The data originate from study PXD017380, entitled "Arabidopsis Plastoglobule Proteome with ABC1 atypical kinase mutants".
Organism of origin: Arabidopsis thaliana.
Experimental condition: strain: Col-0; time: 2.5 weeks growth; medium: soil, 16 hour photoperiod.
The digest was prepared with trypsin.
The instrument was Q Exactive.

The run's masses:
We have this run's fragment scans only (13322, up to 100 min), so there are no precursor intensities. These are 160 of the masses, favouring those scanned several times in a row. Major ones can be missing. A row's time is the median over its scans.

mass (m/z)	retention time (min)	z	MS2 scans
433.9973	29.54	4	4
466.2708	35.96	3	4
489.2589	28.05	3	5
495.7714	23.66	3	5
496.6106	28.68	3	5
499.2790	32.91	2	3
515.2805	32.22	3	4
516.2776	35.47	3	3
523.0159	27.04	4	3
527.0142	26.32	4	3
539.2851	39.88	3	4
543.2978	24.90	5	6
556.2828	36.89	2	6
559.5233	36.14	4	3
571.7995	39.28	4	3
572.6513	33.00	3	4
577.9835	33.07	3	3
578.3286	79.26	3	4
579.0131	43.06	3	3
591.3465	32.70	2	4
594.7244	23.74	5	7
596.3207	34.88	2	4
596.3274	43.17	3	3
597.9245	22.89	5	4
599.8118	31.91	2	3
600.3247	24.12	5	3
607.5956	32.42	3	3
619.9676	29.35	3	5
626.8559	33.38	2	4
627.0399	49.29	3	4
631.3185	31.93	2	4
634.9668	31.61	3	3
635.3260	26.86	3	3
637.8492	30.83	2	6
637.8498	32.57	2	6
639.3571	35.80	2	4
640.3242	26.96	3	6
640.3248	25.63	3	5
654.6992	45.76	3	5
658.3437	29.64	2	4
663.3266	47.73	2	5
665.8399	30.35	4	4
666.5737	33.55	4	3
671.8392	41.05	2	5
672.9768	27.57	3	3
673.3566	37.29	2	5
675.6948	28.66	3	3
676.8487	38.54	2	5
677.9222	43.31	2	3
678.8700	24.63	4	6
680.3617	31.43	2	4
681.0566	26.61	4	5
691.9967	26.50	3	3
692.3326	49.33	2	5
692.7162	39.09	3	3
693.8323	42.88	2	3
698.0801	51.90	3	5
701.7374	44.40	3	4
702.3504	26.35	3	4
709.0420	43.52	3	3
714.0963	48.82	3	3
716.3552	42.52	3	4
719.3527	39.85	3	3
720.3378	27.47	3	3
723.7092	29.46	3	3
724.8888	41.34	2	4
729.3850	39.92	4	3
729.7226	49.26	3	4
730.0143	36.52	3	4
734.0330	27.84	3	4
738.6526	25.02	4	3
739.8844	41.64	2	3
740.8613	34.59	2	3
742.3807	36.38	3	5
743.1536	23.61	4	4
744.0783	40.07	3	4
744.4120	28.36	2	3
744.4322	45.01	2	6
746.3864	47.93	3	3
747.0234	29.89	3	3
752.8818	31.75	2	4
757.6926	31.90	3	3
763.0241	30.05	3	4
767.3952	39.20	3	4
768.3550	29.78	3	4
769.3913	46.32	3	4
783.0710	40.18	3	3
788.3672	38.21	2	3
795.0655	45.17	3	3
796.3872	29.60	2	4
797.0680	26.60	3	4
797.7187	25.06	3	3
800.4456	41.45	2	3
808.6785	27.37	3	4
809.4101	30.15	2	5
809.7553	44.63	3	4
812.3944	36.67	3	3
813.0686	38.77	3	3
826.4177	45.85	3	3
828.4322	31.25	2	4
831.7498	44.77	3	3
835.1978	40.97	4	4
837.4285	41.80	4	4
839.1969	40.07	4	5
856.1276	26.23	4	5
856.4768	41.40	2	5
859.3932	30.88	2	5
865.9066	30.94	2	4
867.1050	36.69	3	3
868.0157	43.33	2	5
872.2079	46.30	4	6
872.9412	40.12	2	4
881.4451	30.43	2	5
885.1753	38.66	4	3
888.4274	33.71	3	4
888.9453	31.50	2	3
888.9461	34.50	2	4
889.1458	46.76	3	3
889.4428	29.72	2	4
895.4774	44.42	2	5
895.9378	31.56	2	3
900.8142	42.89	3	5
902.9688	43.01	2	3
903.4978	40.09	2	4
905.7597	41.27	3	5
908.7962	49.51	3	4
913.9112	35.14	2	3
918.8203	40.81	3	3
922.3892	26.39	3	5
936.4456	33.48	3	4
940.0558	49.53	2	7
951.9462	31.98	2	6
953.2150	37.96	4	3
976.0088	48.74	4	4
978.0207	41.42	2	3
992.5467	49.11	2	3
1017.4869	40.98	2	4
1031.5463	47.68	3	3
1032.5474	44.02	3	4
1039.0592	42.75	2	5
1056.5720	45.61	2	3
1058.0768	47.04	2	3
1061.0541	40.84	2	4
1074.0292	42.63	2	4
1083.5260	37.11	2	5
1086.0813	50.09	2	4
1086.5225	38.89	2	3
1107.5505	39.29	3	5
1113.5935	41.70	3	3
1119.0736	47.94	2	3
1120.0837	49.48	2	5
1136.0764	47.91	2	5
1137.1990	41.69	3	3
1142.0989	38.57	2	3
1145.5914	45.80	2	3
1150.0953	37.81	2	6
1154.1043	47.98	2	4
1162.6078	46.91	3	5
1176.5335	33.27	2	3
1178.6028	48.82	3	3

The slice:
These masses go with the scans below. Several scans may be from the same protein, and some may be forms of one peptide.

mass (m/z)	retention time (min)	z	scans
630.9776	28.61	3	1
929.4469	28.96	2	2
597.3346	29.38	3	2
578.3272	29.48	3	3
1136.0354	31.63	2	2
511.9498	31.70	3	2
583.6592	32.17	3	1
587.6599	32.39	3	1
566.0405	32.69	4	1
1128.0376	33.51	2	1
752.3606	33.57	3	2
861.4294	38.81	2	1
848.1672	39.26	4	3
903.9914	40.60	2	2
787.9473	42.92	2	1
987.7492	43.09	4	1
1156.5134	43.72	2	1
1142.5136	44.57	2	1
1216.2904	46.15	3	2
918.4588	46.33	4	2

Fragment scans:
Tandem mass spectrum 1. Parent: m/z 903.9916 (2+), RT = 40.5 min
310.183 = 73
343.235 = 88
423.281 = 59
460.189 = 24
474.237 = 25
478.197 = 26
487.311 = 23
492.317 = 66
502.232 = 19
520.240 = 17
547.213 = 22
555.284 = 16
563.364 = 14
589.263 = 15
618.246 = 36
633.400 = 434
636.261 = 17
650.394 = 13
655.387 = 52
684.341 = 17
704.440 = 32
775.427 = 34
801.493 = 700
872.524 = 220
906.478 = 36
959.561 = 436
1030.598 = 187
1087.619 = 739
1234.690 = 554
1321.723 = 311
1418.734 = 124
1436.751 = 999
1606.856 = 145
Fragment matches: y5 633.400; y6 704.440; y7 801.493; y8 872.524; y9 959.561; y10 1030.598; y11 1087.619; y12 1234.690; y13 1321.723; y14 1436.751; y15++ 775.427; y16 1606.856; y14-H2O 1418.734; b6-H2O 555.284; PAPLL internal 492.317; PAPLLY internal 655.387
Likeliest peptide: SIGIN(+0.98)SFGASAPAPLLYK
Conf.: 99%

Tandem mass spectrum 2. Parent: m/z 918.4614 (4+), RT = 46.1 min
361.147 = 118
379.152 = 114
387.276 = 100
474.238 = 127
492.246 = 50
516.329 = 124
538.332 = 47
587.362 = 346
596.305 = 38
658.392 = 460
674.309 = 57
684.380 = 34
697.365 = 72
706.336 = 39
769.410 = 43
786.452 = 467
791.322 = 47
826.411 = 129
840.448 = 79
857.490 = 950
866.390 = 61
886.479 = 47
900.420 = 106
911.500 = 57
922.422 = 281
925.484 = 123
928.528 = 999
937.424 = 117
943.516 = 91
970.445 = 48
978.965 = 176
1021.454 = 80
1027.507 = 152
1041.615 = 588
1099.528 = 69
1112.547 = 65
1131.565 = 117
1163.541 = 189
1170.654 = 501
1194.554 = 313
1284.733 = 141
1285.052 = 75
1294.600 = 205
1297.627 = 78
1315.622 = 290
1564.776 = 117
Fragment matches: y3 387.276; y5 587.362; y6 658.392; y7 786.452; y8 857.490; y9 928.528; y10 1041.615; y11 1170.654; b5 492.246; b18++ 922.422; b19++ 978.965; b24++ 1194.554; b26++ 1315.622; y9-NH3 911.500; b4-H2O 361.147; b5-H2O 474.238; b19-NH3++ 970.445
Likeliest peptide: GGYTISDDSSGNKPDVILIGTGSELEIAAQAAEVLR with an aluminium ion in place of three protons (+23.958 Da) (unlocalised)
Conf.: 40%

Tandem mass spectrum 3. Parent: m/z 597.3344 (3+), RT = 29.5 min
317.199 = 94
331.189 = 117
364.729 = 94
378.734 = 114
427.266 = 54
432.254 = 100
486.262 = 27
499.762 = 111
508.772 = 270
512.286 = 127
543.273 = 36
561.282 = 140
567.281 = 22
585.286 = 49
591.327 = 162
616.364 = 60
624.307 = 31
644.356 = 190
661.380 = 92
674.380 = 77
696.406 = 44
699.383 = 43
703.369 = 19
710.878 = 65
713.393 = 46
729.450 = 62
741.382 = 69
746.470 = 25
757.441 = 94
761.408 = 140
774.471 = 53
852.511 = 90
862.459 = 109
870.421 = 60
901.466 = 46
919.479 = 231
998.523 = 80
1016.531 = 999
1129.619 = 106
Fragment matches: y4 432.254; y5 561.282; y6 674.380; y7 761.408; y8 862.459; y9 919.479; y10 1016.531; y10++ 508.772; y11 1129.619; y13++ 710.878; b5 661.380; b5++ 331.189; b6 774.471; y5-H2O 543.273; y9-H2O 901.466; y10-H2O 998.523; y10-H2O++ 499.762; b5-NH3 644.356; b6-NH3 757.441; b6-H2O++ 378.734; b7-H2O++ 427.266; b13-H2O++ 699.383; a6 746.470; p-H2O+++ 591.327
Likeliest peptide: QKLPH(+57.02)LPGTSIEGVEK
Conf.: 55%
Could also be: QK(+57.02)LPHLPGTSIEGVEK, probability 15%
Too few site-determining ions to place the modification firmly.

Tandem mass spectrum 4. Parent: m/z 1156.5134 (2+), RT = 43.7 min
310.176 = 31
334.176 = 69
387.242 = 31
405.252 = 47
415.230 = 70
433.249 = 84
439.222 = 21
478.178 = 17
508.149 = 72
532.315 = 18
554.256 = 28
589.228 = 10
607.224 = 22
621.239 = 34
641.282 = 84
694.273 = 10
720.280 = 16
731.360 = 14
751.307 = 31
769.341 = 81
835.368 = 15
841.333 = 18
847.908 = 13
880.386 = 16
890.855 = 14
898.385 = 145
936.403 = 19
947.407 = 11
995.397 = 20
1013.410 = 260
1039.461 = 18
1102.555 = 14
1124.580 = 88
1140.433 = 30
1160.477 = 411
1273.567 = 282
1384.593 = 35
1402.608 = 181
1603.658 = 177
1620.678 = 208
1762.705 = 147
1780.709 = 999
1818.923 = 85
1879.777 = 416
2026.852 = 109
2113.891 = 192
Fragment matches: y2 310.176; y3 439.222; y5 641.282; y6 769.341; y7 898.385; y8 1013.410; y9 1160.477; y10 1273.567; y11 1402.608; y12 1620.678; y13 1780.709; y13++ 890.855; y14 1879.777; y15 2026.852; y16 2113.891; b4 433.249; b5 532.315; b8 1039.461; y8-H2O 995.397; y11-H2O 1384.593; y12-NH3 1603.658; y13-H2O 1762.705; a4 405.252; VSF internal 334.176; VC(+57.02)W(+31.99) internal 478.178; C(+57.02)W(+31.99)E internal 508.149; VC(+57.02)W(+31.99)E internal 607.224; C(+57.02)W(+31.99)EL internal 621.239
Likeliest peptide: VVSFVC(+57.02)W(+31.99)ELFDEQSDEYK
Conf.: 90%

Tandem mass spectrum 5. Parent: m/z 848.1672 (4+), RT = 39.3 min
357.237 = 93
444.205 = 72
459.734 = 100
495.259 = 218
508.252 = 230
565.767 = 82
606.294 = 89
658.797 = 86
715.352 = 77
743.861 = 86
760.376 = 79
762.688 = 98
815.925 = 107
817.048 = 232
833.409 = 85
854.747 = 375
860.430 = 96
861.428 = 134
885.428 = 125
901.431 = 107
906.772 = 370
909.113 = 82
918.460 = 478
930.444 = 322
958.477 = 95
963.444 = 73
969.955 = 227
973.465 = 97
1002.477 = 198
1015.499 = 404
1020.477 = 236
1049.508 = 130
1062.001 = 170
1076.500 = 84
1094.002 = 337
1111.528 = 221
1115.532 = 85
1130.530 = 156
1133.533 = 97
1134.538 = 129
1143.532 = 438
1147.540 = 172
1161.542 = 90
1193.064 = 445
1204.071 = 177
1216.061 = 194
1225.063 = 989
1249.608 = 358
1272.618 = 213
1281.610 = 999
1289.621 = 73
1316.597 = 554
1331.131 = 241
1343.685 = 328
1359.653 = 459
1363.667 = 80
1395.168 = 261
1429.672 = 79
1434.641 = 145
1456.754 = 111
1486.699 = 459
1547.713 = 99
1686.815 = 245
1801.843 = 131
Fragment matches: y4 495.259; y6 760.376; y7 861.428; y8 958.477; y9 1015.499; y9++ 508.252; y10 1130.530; y10++ 565.767; y12 1316.597; y12++ 658.797; y13 1429.672; y13++ 715.352; y14 1486.699; y14++ 743.861; y16 1686.815; y17 1801.843; y17++ 901.431; y18++ 969.955; y19++ 1020.477; y20++ 1094.002; y21++ 1143.532; y21+++ 762.688; y22++ 1225.063; y22+++ 817.048; y23++ 1281.610; y23+++ 854.747; y24++ 1331.131; y25++ 1359.653; y25+++ 906.772; y26++ 1395.168; y26+++ 930.444; y27+++ 973.465; y28+++ 1002.477; y5-NH3 606.294; y20-CH4SO++ 1062.001; y21-CH4SO++ 1111.528; y21-H2O++ 1134.538; y22-CH4SO++ 1193.064; y22-H2O++ 1216.061; y23-CH4SO++ 1249.608; y23-H2O++ 1272.618
Likeliest peptide: ISALSEAGVIYVM(+15.99)THDSIGLGEDGPTHQPIEH
Conf.: 99%

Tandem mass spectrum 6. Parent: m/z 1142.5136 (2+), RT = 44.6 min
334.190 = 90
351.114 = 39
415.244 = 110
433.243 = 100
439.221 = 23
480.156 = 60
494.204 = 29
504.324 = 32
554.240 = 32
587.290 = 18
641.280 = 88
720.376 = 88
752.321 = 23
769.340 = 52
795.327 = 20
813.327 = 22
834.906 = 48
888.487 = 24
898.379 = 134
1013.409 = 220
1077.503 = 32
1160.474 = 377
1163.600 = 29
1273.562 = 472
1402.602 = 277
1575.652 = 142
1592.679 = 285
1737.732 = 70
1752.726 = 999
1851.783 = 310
Relative to scan 4, the neutral mass is about 28.00 Da lighter. Shared peaks include that scan's y3, y5, y6, y7, y8, y9, y10 and y11. Shifted by that mass: that scan's y12 to 1592.679, y13 to 1752.726, y14 to 1851.783.
Fragment matches: y3 439.221; y4 554.240; y5 641.280; y6 769.340; y7 898.379; y8 1013.409; y9 1160.474; y10 1273.562; y11 1402.602; y12 1592.679; y13 1752.726; y14 1851.783; b4 433.243; y6-NH3 752.321; y12-NH3 1575.652; C(+57.02)W(+3.99) internal 351.114; C(+57.02)W(+3.99)E internal 480.156
Likeliest peptide: VVSFVC(+57.02)W(+3.99)ELFDEQSDEYK
Conf.: 90%

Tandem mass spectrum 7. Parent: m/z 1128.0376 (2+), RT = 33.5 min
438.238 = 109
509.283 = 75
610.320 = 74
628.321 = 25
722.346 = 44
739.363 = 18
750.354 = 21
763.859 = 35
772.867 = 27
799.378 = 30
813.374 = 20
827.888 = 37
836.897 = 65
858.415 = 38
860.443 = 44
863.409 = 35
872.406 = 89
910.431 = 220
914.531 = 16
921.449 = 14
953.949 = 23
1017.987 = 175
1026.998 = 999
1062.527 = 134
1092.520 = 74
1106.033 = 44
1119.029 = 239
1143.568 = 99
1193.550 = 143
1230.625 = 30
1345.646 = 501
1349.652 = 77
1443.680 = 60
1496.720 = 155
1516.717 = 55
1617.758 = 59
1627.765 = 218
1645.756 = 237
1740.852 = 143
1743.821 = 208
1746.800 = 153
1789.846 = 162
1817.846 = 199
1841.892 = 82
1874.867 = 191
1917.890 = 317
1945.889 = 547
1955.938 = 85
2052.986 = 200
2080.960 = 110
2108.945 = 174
Fragment matches: y4 438.238; y6 610.320; y7 739.363; y9 910.431; y12 1193.550; y13 1349.652; y14 1496.720; y15 1627.765; y16 1740.852; y17 1841.892; y17++ 921.449; y18 1955.938; y19 2052.986; y19++ 1026.998; y20++ 1092.520; b6 628.321; b9 1062.527; b11 1230.625; b12 1345.646; b14 1516.717; b15 1645.756; b16 1746.800; b17 1817.846; b18 1874.867; b19 1945.889; b20 2108.945; y7-NH3 722.346; y19-H2O++ 1017.987; b14-NH3++ 750.354; a15 1617.758; a17 1789.846; a20 2080.960; p-H2O++ 1119.029
Likeliest peptide: AMPNTLMFRPADGNETAGAYK
Conf.: 99%

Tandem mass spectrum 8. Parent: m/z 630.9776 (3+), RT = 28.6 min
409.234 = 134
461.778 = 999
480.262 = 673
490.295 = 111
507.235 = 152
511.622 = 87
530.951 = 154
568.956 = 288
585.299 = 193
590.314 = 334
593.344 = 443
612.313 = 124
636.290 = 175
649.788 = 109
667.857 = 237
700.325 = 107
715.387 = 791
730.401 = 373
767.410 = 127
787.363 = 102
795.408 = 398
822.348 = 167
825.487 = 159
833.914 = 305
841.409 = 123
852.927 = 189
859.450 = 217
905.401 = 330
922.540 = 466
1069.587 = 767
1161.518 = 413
Fragment matches: y4 480.262; y5 593.344; y6 730.401; y7 859.450; y9 1069.587; y11++ 667.857; y14++ 795.408; y15++ 852.927; y15+++ 568.956; b8 822.348; b11 1161.518; b12++ 649.788; y10-H2O++ 590.314
Likeliest peptide: GEDGPTHQPIEHIASFR
Conf.: 99%

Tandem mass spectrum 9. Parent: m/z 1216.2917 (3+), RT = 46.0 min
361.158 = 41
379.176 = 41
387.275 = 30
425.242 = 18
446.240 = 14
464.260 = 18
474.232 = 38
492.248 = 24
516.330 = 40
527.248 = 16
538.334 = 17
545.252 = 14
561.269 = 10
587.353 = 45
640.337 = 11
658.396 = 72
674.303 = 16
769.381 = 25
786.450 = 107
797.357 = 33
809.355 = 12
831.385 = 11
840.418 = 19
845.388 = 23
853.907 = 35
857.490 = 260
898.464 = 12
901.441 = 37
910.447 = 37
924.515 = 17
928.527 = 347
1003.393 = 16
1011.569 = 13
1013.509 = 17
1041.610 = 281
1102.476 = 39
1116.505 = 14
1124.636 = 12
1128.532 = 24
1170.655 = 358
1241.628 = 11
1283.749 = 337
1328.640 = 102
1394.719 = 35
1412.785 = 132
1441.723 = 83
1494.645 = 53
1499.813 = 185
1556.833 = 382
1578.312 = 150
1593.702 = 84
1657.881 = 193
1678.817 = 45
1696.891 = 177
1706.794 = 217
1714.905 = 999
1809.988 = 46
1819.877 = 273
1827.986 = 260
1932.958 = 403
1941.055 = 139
Fragment matches: y3 387.275; y5 587.353; y6 658.396; y7 786.450; y8 857.490; y9 928.527; y10 1041.610; y11 1170.655; y12 1283.749; y13 1412.785; y14 1499.813; y15 1556.833; y16 1657.881; y17 1714.905; y18 1827.986; y19 1941.055; y31++ 1578.312; b5 492.248; b15 1494.645; b16 1593.702; b16++ 797.357; b17 1706.794; b17++ 853.907; b18 1819.877; b18++ 910.447; b19 1932.958; y17-H2O 1696.891; y18-H2O 1809.988; b5-H2O 474.232; b6-H2O 561.269; b17-NH3++ 845.388; b18-H2O++ 901.441; PDVI internal 425.242
Likeliest peptide: GGYTISDDSSGNKPDVILIGTGSELEIAAQAAEVLR
Conf.: 99%

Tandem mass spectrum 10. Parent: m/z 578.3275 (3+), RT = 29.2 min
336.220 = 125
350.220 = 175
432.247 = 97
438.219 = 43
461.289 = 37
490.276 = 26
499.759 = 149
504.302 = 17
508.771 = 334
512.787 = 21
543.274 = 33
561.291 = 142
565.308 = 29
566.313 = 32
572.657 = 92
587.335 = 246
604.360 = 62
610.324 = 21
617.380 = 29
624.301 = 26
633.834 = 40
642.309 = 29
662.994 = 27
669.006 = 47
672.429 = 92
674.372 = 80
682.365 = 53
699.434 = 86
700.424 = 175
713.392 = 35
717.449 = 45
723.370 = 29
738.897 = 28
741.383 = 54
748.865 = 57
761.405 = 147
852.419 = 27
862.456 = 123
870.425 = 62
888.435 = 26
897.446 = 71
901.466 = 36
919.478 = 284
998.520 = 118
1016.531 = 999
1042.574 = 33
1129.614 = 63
Fragment matches: y4 432.247; y5 561.291; y6 674.372; y7 761.405; y8 862.456; y9 919.478; y10 1016.531; y10++ 508.771; y11 1129.614; y11++ 565.308; y12++ 633.834; y13++ 682.365; y14++ 738.897; b5 604.360; b6 717.449; y5-H2O 543.274; y9-H2O 901.466; y10-H2O 998.520; y10-H2O++ 499.759; b5-NH3 587.335; b6-H2O 699.434; b6-NH3 700.424; b6-H2O++ 350.220; b10-NH3 1042.574; p-NH3+++ 572.657; LPHL internal 461.289
Likeliest peptide: QKLPHLPGTSIEGVEK
Conf.: 99%

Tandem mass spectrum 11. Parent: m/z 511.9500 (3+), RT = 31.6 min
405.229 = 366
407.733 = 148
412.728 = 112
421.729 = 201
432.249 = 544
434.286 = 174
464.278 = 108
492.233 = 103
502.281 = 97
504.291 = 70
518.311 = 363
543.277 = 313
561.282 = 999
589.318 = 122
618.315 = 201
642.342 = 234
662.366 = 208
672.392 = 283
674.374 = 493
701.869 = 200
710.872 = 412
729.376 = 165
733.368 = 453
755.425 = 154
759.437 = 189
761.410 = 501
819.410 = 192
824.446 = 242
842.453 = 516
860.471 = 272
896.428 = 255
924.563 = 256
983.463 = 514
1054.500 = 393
Relative to scan 10, this peptide measures about 199.13 Da lighter. Shared peaks include scan 10's y4, y5, y6 and y7. Shifted by that mass: that scan's b5 to 405.229 (b3 here), b6 to 518.311 (b4 here).
Fragment matches: y4 432.249; y5 561.282; y6 674.374; y7 761.410; y12++ 662.366; y13++ 710.872; b3 405.229; b4 518.311; b6 672.392; b8 860.471; y5-H2O 543.277; y13-H2O++ 701.869; b7-H2O 755.425; b8-H2O 842.453; b8-H2O++ 421.729; PH(+57.02)LP internal 502.281
Likeliest peptide: LPH(+57.02)LPGTSIEGVEK
Conf.: 75%

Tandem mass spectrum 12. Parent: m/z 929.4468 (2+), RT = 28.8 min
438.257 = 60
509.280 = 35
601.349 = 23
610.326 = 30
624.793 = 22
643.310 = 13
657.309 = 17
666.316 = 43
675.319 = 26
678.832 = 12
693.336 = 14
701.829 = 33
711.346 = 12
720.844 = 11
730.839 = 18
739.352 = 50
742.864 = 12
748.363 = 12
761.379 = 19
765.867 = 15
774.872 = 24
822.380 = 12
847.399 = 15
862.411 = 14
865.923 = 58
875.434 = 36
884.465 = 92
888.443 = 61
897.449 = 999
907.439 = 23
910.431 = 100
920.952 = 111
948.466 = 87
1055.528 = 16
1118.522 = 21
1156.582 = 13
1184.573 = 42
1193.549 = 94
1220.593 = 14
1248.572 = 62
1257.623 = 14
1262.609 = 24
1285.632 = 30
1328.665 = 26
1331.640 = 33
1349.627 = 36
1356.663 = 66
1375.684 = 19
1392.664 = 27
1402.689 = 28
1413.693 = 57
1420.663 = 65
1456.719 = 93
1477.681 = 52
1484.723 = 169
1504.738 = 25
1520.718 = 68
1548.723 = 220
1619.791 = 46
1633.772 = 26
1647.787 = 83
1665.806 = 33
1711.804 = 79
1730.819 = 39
Against scan 7, this peptide measures about 397.18 Da lighter. Shared peaks include that scan's y6, y9 and y12. Shifted by that mass: scan 7's b12 to 948.466 (b8 here), b15 to 1248.572 (b11 here), b16 to 1349.627 (b12 here), b17 to 1420.663 (b13 here), b18 to 1477.681 (b14 here).
Fragment matches: y5 509.280; y6 610.326; y9 910.431; y12 1193.549; y15++ 822.380; b8 948.466; b11 1248.572; b11++ 624.793; b12 1349.627; b12++ 675.319; b13 1420.663; b14 1477.681; b14++ 739.352; b15 1548.723; b15++ 774.872; b16 1711.804; y13-H2O 1331.640; b5-CH4SO 601.349; b8-CH4SO 884.465; b10-CH4SO 1055.528; b11-CH4SO 1184.573; b12-CH4SO 1285.632; b12-H2O++ 666.316; b13-CH4SO 1356.663; b13-H2O++ 701.829; b14-CH4SO 1413.693; b14-NH3++ 730.839; b15-CH4SO 1484.723; b15-H2O++ 765.867; b16-CH4SO 1647.787; b16-H2O++ 847.399; a13 1392.664; a15 1520.718; p-CH4SO++ 897.449; p-NH3++ 920.952
Likeliest peptide: TLM(+15.99)FRPADGNETAGAYK
Conf.: 99%

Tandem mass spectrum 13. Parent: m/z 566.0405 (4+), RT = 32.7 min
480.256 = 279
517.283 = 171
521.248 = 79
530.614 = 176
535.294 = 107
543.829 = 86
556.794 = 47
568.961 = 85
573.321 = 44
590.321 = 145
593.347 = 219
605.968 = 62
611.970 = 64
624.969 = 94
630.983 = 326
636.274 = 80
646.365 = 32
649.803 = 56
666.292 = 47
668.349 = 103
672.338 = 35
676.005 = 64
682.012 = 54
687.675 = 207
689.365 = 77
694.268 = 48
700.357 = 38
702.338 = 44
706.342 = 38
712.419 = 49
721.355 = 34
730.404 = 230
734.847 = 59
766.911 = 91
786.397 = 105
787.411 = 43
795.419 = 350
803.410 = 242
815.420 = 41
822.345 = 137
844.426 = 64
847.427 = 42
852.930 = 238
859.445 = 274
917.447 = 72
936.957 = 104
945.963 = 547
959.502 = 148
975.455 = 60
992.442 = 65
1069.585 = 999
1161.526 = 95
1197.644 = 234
Relative to scan 8, this peptide measures about 370.22 Da heavier. Recurring here: that scan's y4, y5, y6, y7, y9, y14++, y15++ and y15+++.
Fragment matches: y4 480.256; y5 593.347; y6 730.404; y7 859.445; y9 1069.585; y9++ 535.294; y10 1197.644; y13++ 766.911; y14++ 795.419; y14+++ 530.614; y15++ 852.930; y15+++ 568.961; y16++ 917.447; y16+++ 611.970; y17++ 945.963; y17+++ 630.983; y19+++ 687.675; y10-H2O++ 590.321; y15-NH3++ 844.426; y17-H2O++ 936.957
Likeliest peptide: SIGLGEDGPTHQPIEHIASFR
Conf.: 99%

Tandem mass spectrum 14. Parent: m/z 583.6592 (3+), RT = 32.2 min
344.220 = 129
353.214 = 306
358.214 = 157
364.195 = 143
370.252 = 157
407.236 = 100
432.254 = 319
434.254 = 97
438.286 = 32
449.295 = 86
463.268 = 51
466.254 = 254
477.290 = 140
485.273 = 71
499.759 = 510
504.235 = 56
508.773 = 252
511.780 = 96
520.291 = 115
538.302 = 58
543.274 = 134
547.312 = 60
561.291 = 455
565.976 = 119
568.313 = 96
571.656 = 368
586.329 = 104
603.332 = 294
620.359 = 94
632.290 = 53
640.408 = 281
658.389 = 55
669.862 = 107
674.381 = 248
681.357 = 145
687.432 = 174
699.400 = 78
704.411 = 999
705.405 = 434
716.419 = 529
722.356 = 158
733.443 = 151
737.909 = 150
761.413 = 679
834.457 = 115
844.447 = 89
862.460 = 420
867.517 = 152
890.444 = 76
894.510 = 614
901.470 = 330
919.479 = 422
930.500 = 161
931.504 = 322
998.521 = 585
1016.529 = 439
Fragment matches: y4 432.254; y5 561.291; y6 674.381; y7 761.413; y8 862.460; y9 919.479; y10 1016.529; y10++ 508.773; b3 370.252; b5 620.359; b6 733.443; b10++ 538.302; y8-H2O 844.447; y9-H2O 901.470; y10-H2O 998.521; y13-H2O++ 681.357; y14-H2O++ 737.909; b4-H2O 449.295; b5-NH3 603.332; b6-NH3 716.419; b7-NH3++ 407.236; b11-NH3++ 586.329; LPH(+15.99)L internal 477.290
Likeliest peptide: QKLPH(+15.99)LPGTSIEGVEK
Conf.: 50%
Could also be: QKLP(+15.99)HLPGTSIEGVEK, probability 25%
Too few site-determining ions to place the modification firmly.

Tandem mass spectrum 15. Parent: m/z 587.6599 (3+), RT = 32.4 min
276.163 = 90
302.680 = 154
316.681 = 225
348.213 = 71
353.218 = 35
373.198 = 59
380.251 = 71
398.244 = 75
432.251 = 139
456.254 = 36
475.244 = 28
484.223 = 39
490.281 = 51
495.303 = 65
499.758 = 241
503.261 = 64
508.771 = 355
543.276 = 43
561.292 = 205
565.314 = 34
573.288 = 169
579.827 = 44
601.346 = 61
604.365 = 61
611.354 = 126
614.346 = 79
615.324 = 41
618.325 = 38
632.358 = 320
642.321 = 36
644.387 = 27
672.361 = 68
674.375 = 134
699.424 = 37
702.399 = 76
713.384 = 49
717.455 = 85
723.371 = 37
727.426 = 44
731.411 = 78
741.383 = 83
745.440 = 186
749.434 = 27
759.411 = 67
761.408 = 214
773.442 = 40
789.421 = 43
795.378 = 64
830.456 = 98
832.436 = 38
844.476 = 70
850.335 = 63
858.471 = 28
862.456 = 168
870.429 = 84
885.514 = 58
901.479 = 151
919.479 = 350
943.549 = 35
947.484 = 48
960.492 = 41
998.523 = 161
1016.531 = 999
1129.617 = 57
Relative to scan 10, this peptide measures about 28.00 Da heavier. The peaks in common include that scan's y6, y7, y8, y9, y10, y10++, y11 and y11++. Moved by the same mass: that scan's b5 to 632.358, b6 to 745.440.
Fragment matches: y4 432.251; y5 561.292; y6 674.375; y7 761.408; y8 862.456; y9 919.479; y10 1016.531; y10++ 508.771; y11 1129.617; y11++ 565.314; b3 398.244; b5 632.358; b5++ 316.681; b6 745.440; y5-H2O 543.276; y10-H2O 998.523; b5-H2O 614.346; b5-NH3 615.324; b6-H2O 727.426
Likeliest peptide: (+27.99)-QKLPHLPGTSIEGVEK
Conf.: 50%
Could also be: QK(+27.99)LPHLPGTSIEGVEK, probability 35%
Too few site-determining ions to place the modification firmly.

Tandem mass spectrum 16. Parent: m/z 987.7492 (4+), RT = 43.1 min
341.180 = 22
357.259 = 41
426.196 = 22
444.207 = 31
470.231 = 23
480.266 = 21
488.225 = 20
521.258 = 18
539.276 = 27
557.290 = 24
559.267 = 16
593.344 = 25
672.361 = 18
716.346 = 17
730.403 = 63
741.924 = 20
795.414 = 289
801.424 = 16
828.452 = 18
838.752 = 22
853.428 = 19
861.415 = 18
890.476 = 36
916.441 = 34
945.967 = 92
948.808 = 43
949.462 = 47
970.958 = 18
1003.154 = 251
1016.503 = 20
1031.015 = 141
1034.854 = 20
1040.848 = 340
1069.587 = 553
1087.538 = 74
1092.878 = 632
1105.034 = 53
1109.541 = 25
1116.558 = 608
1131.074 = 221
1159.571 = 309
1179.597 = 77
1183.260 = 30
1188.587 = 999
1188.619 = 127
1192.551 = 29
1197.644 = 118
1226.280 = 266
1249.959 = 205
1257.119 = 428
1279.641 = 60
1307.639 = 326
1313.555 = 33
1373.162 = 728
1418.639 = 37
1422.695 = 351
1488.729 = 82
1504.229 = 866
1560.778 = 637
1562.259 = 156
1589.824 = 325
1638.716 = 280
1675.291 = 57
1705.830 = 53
Against scan 13, this peptide measures about 1686.83 Da heavier. The peaks in common include scan 13's y5, y6, y9, y10, y14++ and y17++. Shifted by that mass, divided by the ion's charge: scan 13's y14+++ to 1092.878 (y30+++ here), y19+++ to 1249.959 (y35+++ here).
Fragment matches: y5 593.344; y6 730.403; y9 1069.587; y10 1197.644; y14 1589.824; y14++ 795.414; y17++ 945.967; y19++ 1031.015; y21++ 1131.074; y22++ 1188.587; y25++ 1373.162; y26++ 1422.695; y26+++ 948.808; y27++ 1504.229; y27+++ 1003.154; y28++ 1560.778; y28+++ 1040.848; y30+++ 1092.878; y31+++ 1116.558; y32+++ 1159.571; y34+++ 1226.280; y35+++ 1249.959; b7 672.361; b9 828.452; b25++ 1257.119; b26++ 1307.639; b29++ 1488.729
Likeliest peptide: ISALSEAGVIYVMTHDSIGLGEDGPTHQPIEHIASFR
Conf.: 99%

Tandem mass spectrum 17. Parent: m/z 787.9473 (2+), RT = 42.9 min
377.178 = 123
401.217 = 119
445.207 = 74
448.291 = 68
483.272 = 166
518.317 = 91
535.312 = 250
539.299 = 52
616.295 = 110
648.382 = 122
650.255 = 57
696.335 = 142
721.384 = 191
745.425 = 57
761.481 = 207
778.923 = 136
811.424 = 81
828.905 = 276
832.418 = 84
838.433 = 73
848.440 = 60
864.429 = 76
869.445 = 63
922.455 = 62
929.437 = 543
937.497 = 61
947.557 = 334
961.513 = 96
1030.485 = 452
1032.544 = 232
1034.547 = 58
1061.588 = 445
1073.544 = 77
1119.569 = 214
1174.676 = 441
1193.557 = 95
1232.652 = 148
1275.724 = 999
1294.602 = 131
Fragment matches: y5 535.312; y7 761.481; y10 1061.588; y11 1174.676; y12 1275.724; b3 401.217
Likeliest peptide: IWTLNGELISTLSK
Conf.: 99%

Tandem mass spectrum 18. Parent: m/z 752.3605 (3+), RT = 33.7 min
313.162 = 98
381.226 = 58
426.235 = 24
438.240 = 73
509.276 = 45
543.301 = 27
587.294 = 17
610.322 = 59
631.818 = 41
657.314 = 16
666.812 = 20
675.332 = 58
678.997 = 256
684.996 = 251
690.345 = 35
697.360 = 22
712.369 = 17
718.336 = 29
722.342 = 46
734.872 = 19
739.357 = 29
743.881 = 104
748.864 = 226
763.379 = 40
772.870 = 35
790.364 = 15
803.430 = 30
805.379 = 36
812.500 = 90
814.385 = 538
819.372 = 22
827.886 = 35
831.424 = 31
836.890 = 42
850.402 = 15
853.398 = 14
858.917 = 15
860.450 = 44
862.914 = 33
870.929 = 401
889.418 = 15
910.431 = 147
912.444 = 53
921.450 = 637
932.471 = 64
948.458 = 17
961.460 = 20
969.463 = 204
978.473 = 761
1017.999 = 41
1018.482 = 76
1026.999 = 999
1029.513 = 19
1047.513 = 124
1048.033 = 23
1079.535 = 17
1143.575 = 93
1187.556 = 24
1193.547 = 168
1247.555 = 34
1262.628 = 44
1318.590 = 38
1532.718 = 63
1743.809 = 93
Same neutral mass as scan 7, in a different charge state and at about the same time. The peaks in common include scan 7's y4, y6, y9, y12, y17++ and y19++.
Fragment matches: y4 438.240; y5 509.276; y6 610.322; y9 910.431; y12 1193.547; y13++ 675.332; y14++ 748.864; y15++ 814.385; y16++ 870.929; y17++ 921.450; y18++ 978.473; y19++ 1026.999; y7-NH3 722.342; y13-NH3++ 666.812; y15-H2O++ 805.379; y17-H2O++ 912.444; y18-H2O++ 969.463; y19-H2O++ 1017.999; y19-NH3++ 1018.482; PNTL internal 426.235
Likeliest peptide: AMPNTLMFRPADGNETAGAYK
Conf.: 99%

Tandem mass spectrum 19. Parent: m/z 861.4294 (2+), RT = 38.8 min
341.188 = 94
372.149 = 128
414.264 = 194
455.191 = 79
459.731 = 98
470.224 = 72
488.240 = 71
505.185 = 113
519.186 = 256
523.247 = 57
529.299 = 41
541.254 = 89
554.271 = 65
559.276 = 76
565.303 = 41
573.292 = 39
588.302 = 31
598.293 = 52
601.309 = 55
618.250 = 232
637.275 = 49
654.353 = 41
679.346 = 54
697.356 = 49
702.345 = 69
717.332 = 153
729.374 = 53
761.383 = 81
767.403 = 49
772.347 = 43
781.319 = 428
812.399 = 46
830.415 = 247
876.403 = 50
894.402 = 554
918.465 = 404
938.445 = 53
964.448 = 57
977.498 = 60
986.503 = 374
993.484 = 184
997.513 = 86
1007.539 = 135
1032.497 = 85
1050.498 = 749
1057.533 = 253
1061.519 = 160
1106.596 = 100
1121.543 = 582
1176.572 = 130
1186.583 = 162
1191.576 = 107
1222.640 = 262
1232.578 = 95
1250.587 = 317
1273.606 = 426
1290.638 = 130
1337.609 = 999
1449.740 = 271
Fragment matches: y3 372.149; y4 519.186; y5 618.250; y6 781.319; y7 894.402; y8 993.484; y9 1050.498; y10 1121.543; y11 1250.587; y12 1337.609; b6 601.309; b8 729.374; y4-CH4SO 455.191; y7-H2O 876.403; y8-H2O++ 488.240; y9-H2O 1032.497; y10-CH4SO 1057.533; y11-H2O 1232.578; y12-CH4SO 1273.606; b7-H2O 654.353
Likeliest peptide: ISALSEAGVIYVM(+15.99)THD
Conf.: 98%

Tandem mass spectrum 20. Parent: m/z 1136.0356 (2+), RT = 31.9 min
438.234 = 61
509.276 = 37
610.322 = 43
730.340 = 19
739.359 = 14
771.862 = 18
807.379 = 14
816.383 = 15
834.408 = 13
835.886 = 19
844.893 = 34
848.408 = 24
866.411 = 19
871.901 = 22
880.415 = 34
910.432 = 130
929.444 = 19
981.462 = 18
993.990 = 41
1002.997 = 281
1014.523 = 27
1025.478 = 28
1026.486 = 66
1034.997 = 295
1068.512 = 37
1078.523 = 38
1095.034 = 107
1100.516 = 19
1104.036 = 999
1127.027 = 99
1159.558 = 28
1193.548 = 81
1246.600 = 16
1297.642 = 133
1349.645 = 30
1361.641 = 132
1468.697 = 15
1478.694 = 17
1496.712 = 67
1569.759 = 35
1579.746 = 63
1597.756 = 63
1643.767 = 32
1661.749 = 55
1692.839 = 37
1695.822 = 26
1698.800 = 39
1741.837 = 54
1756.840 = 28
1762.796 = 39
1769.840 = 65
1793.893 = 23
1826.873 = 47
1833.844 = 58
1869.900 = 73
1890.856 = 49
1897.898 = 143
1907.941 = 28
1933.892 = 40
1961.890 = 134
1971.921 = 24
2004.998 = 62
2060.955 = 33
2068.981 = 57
Relative to scan 7, the neutral mass is about 16.00 Da heavier. Recurring here: that scan's y4, y6, y7, y9, y12, y13 and y14. Shifted by that mass: that scan's b9 to 1078.523, b11 to 1246.600, b12 to 1361.641, b15 to 1661.749, b16 to 1762.796.
Fragment matches: y4 438.234; y5 509.276; y6 610.322; y7 739.359; y9 910.432; y12 1193.548; y13 1349.645; y14 1496.712; y15 1643.767; y16 1756.840; y17++ 929.444; y18 1971.921; y19 2068.981; y19++ 1034.997; y20++ 1100.516; b9 1078.523; b11 1246.600; b12 1361.641; b15 1661.749; b16 1762.796; b17 1833.844; b18 1890.856; b19 1961.890; y14-H2O 1478.694; y15-CH4SO 1579.746; y16-CH4SO 1692.839; y17-CH4SO 1793.893; y18-CH4SO 1907.941; y19-CH4SO 2004.998; y19-CH4SO++ 1002.997; y19-NH3++ 1026.486; y20-CH4SO++ 1068.512; b9-CH4SO 1014.523; b12-CH4SO 1297.642; b14-CH4SO 1468.697; b15-CH4SO 1597.756; b16-CH4SO 1698.800; b17-CH4SO 1769.840; b19-CH4SO 1897.898; b20-CH4SO 2060.955; a19 1933.892; p-CH4SO++ 1104.036; p-H2O++ 1127.027
Likeliest peptide: AMPNTLM(+15.99)FRPADGNETAGAYK
Conf.: 99%

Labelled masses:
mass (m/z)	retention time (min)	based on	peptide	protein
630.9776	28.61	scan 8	GEDGPTHQPIEHIASFR	TKL-1
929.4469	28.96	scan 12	TLM(+15.99)FRPADGNETAGAYK	TKL-1
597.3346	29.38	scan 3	QKLPH(+57.02)LPGTSIEGVEK (uncertain)	TKL-1, if the peptide is right
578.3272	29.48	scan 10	QKLPHLPGTSIEGVEK	TKL-1
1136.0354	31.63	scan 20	AMPNTLM(+15.99)FRPADGNETAGAYK	TKL-1
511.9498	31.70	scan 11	LPH(+57.02)LPGTSIEGVEK (uncertain)	TKL-1, if the peptide is right
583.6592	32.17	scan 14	QKLPH(+15.99)LPGTSIEGVEK (only a guess)	TKL-1, if the peptide is right
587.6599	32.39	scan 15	(+27.99)-QKLPHLPGTSIEGVEK (site uncertain)	TKL-1
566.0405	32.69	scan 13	SIGLGEDGPTHQPIEHIASFR	TKL-1
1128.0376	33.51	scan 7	AMPNTLMFRPADGNETAGAYK	TKL-1
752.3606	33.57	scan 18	AMPNTLMFRPADGNETAGAYK	TKL-1
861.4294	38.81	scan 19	ISALSEAGVIYVM(+15.99)THD	TKL-1 (or a close relative)
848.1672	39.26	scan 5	ISALSEAGVIYVM(+15.99)THDSIGLGEDGPTHQPIEH	TKL-1 (or a close relative)
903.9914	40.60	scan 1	SIGIN(+0.98)SFGASAPAPLLYK	TKL-1
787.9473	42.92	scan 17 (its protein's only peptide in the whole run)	IWTLNGELISTLSK	HOS15 (rests on one peptide)
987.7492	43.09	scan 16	ISALSEAGVIYVMTHDSIGLGEDGPTHQPIEHIASFR	TKL-1
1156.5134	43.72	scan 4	VVSFVC(+57.02)W(+31.99)ELFDEQSDEYK	TKL-1
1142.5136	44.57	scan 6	VVSFVC(+57.02)W(+3.99)ELFDEQSDEYK	TKL-1
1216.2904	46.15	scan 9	GGYTISDDSSGNKPDVILIGTGSELEIAAQAAEVLR	TKL-1
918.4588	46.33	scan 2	GGYTISDDSSGNKPDVILIGTGSELEIAAQAAEVLR with an aluminium ion in place of three protons (+23.958 Da) (unlocalised) (only a guess)	TKL-1, if the peptide is right

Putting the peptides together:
- Scans 1, 4, 5, 6, 7, 8, 9, 10, 12, 13, 15, 16, 18, 19 and 20: 11 peptides of Transketolase-1, chloroplastic (TKL-1, Q8RWV0). These scans cover residues 525-582, 599-650, 658-675 and 707-724 of its 741 residues. 2 of the peptides could also come from a close relative. Scans 2, 3, 11 and 14 may belong here too.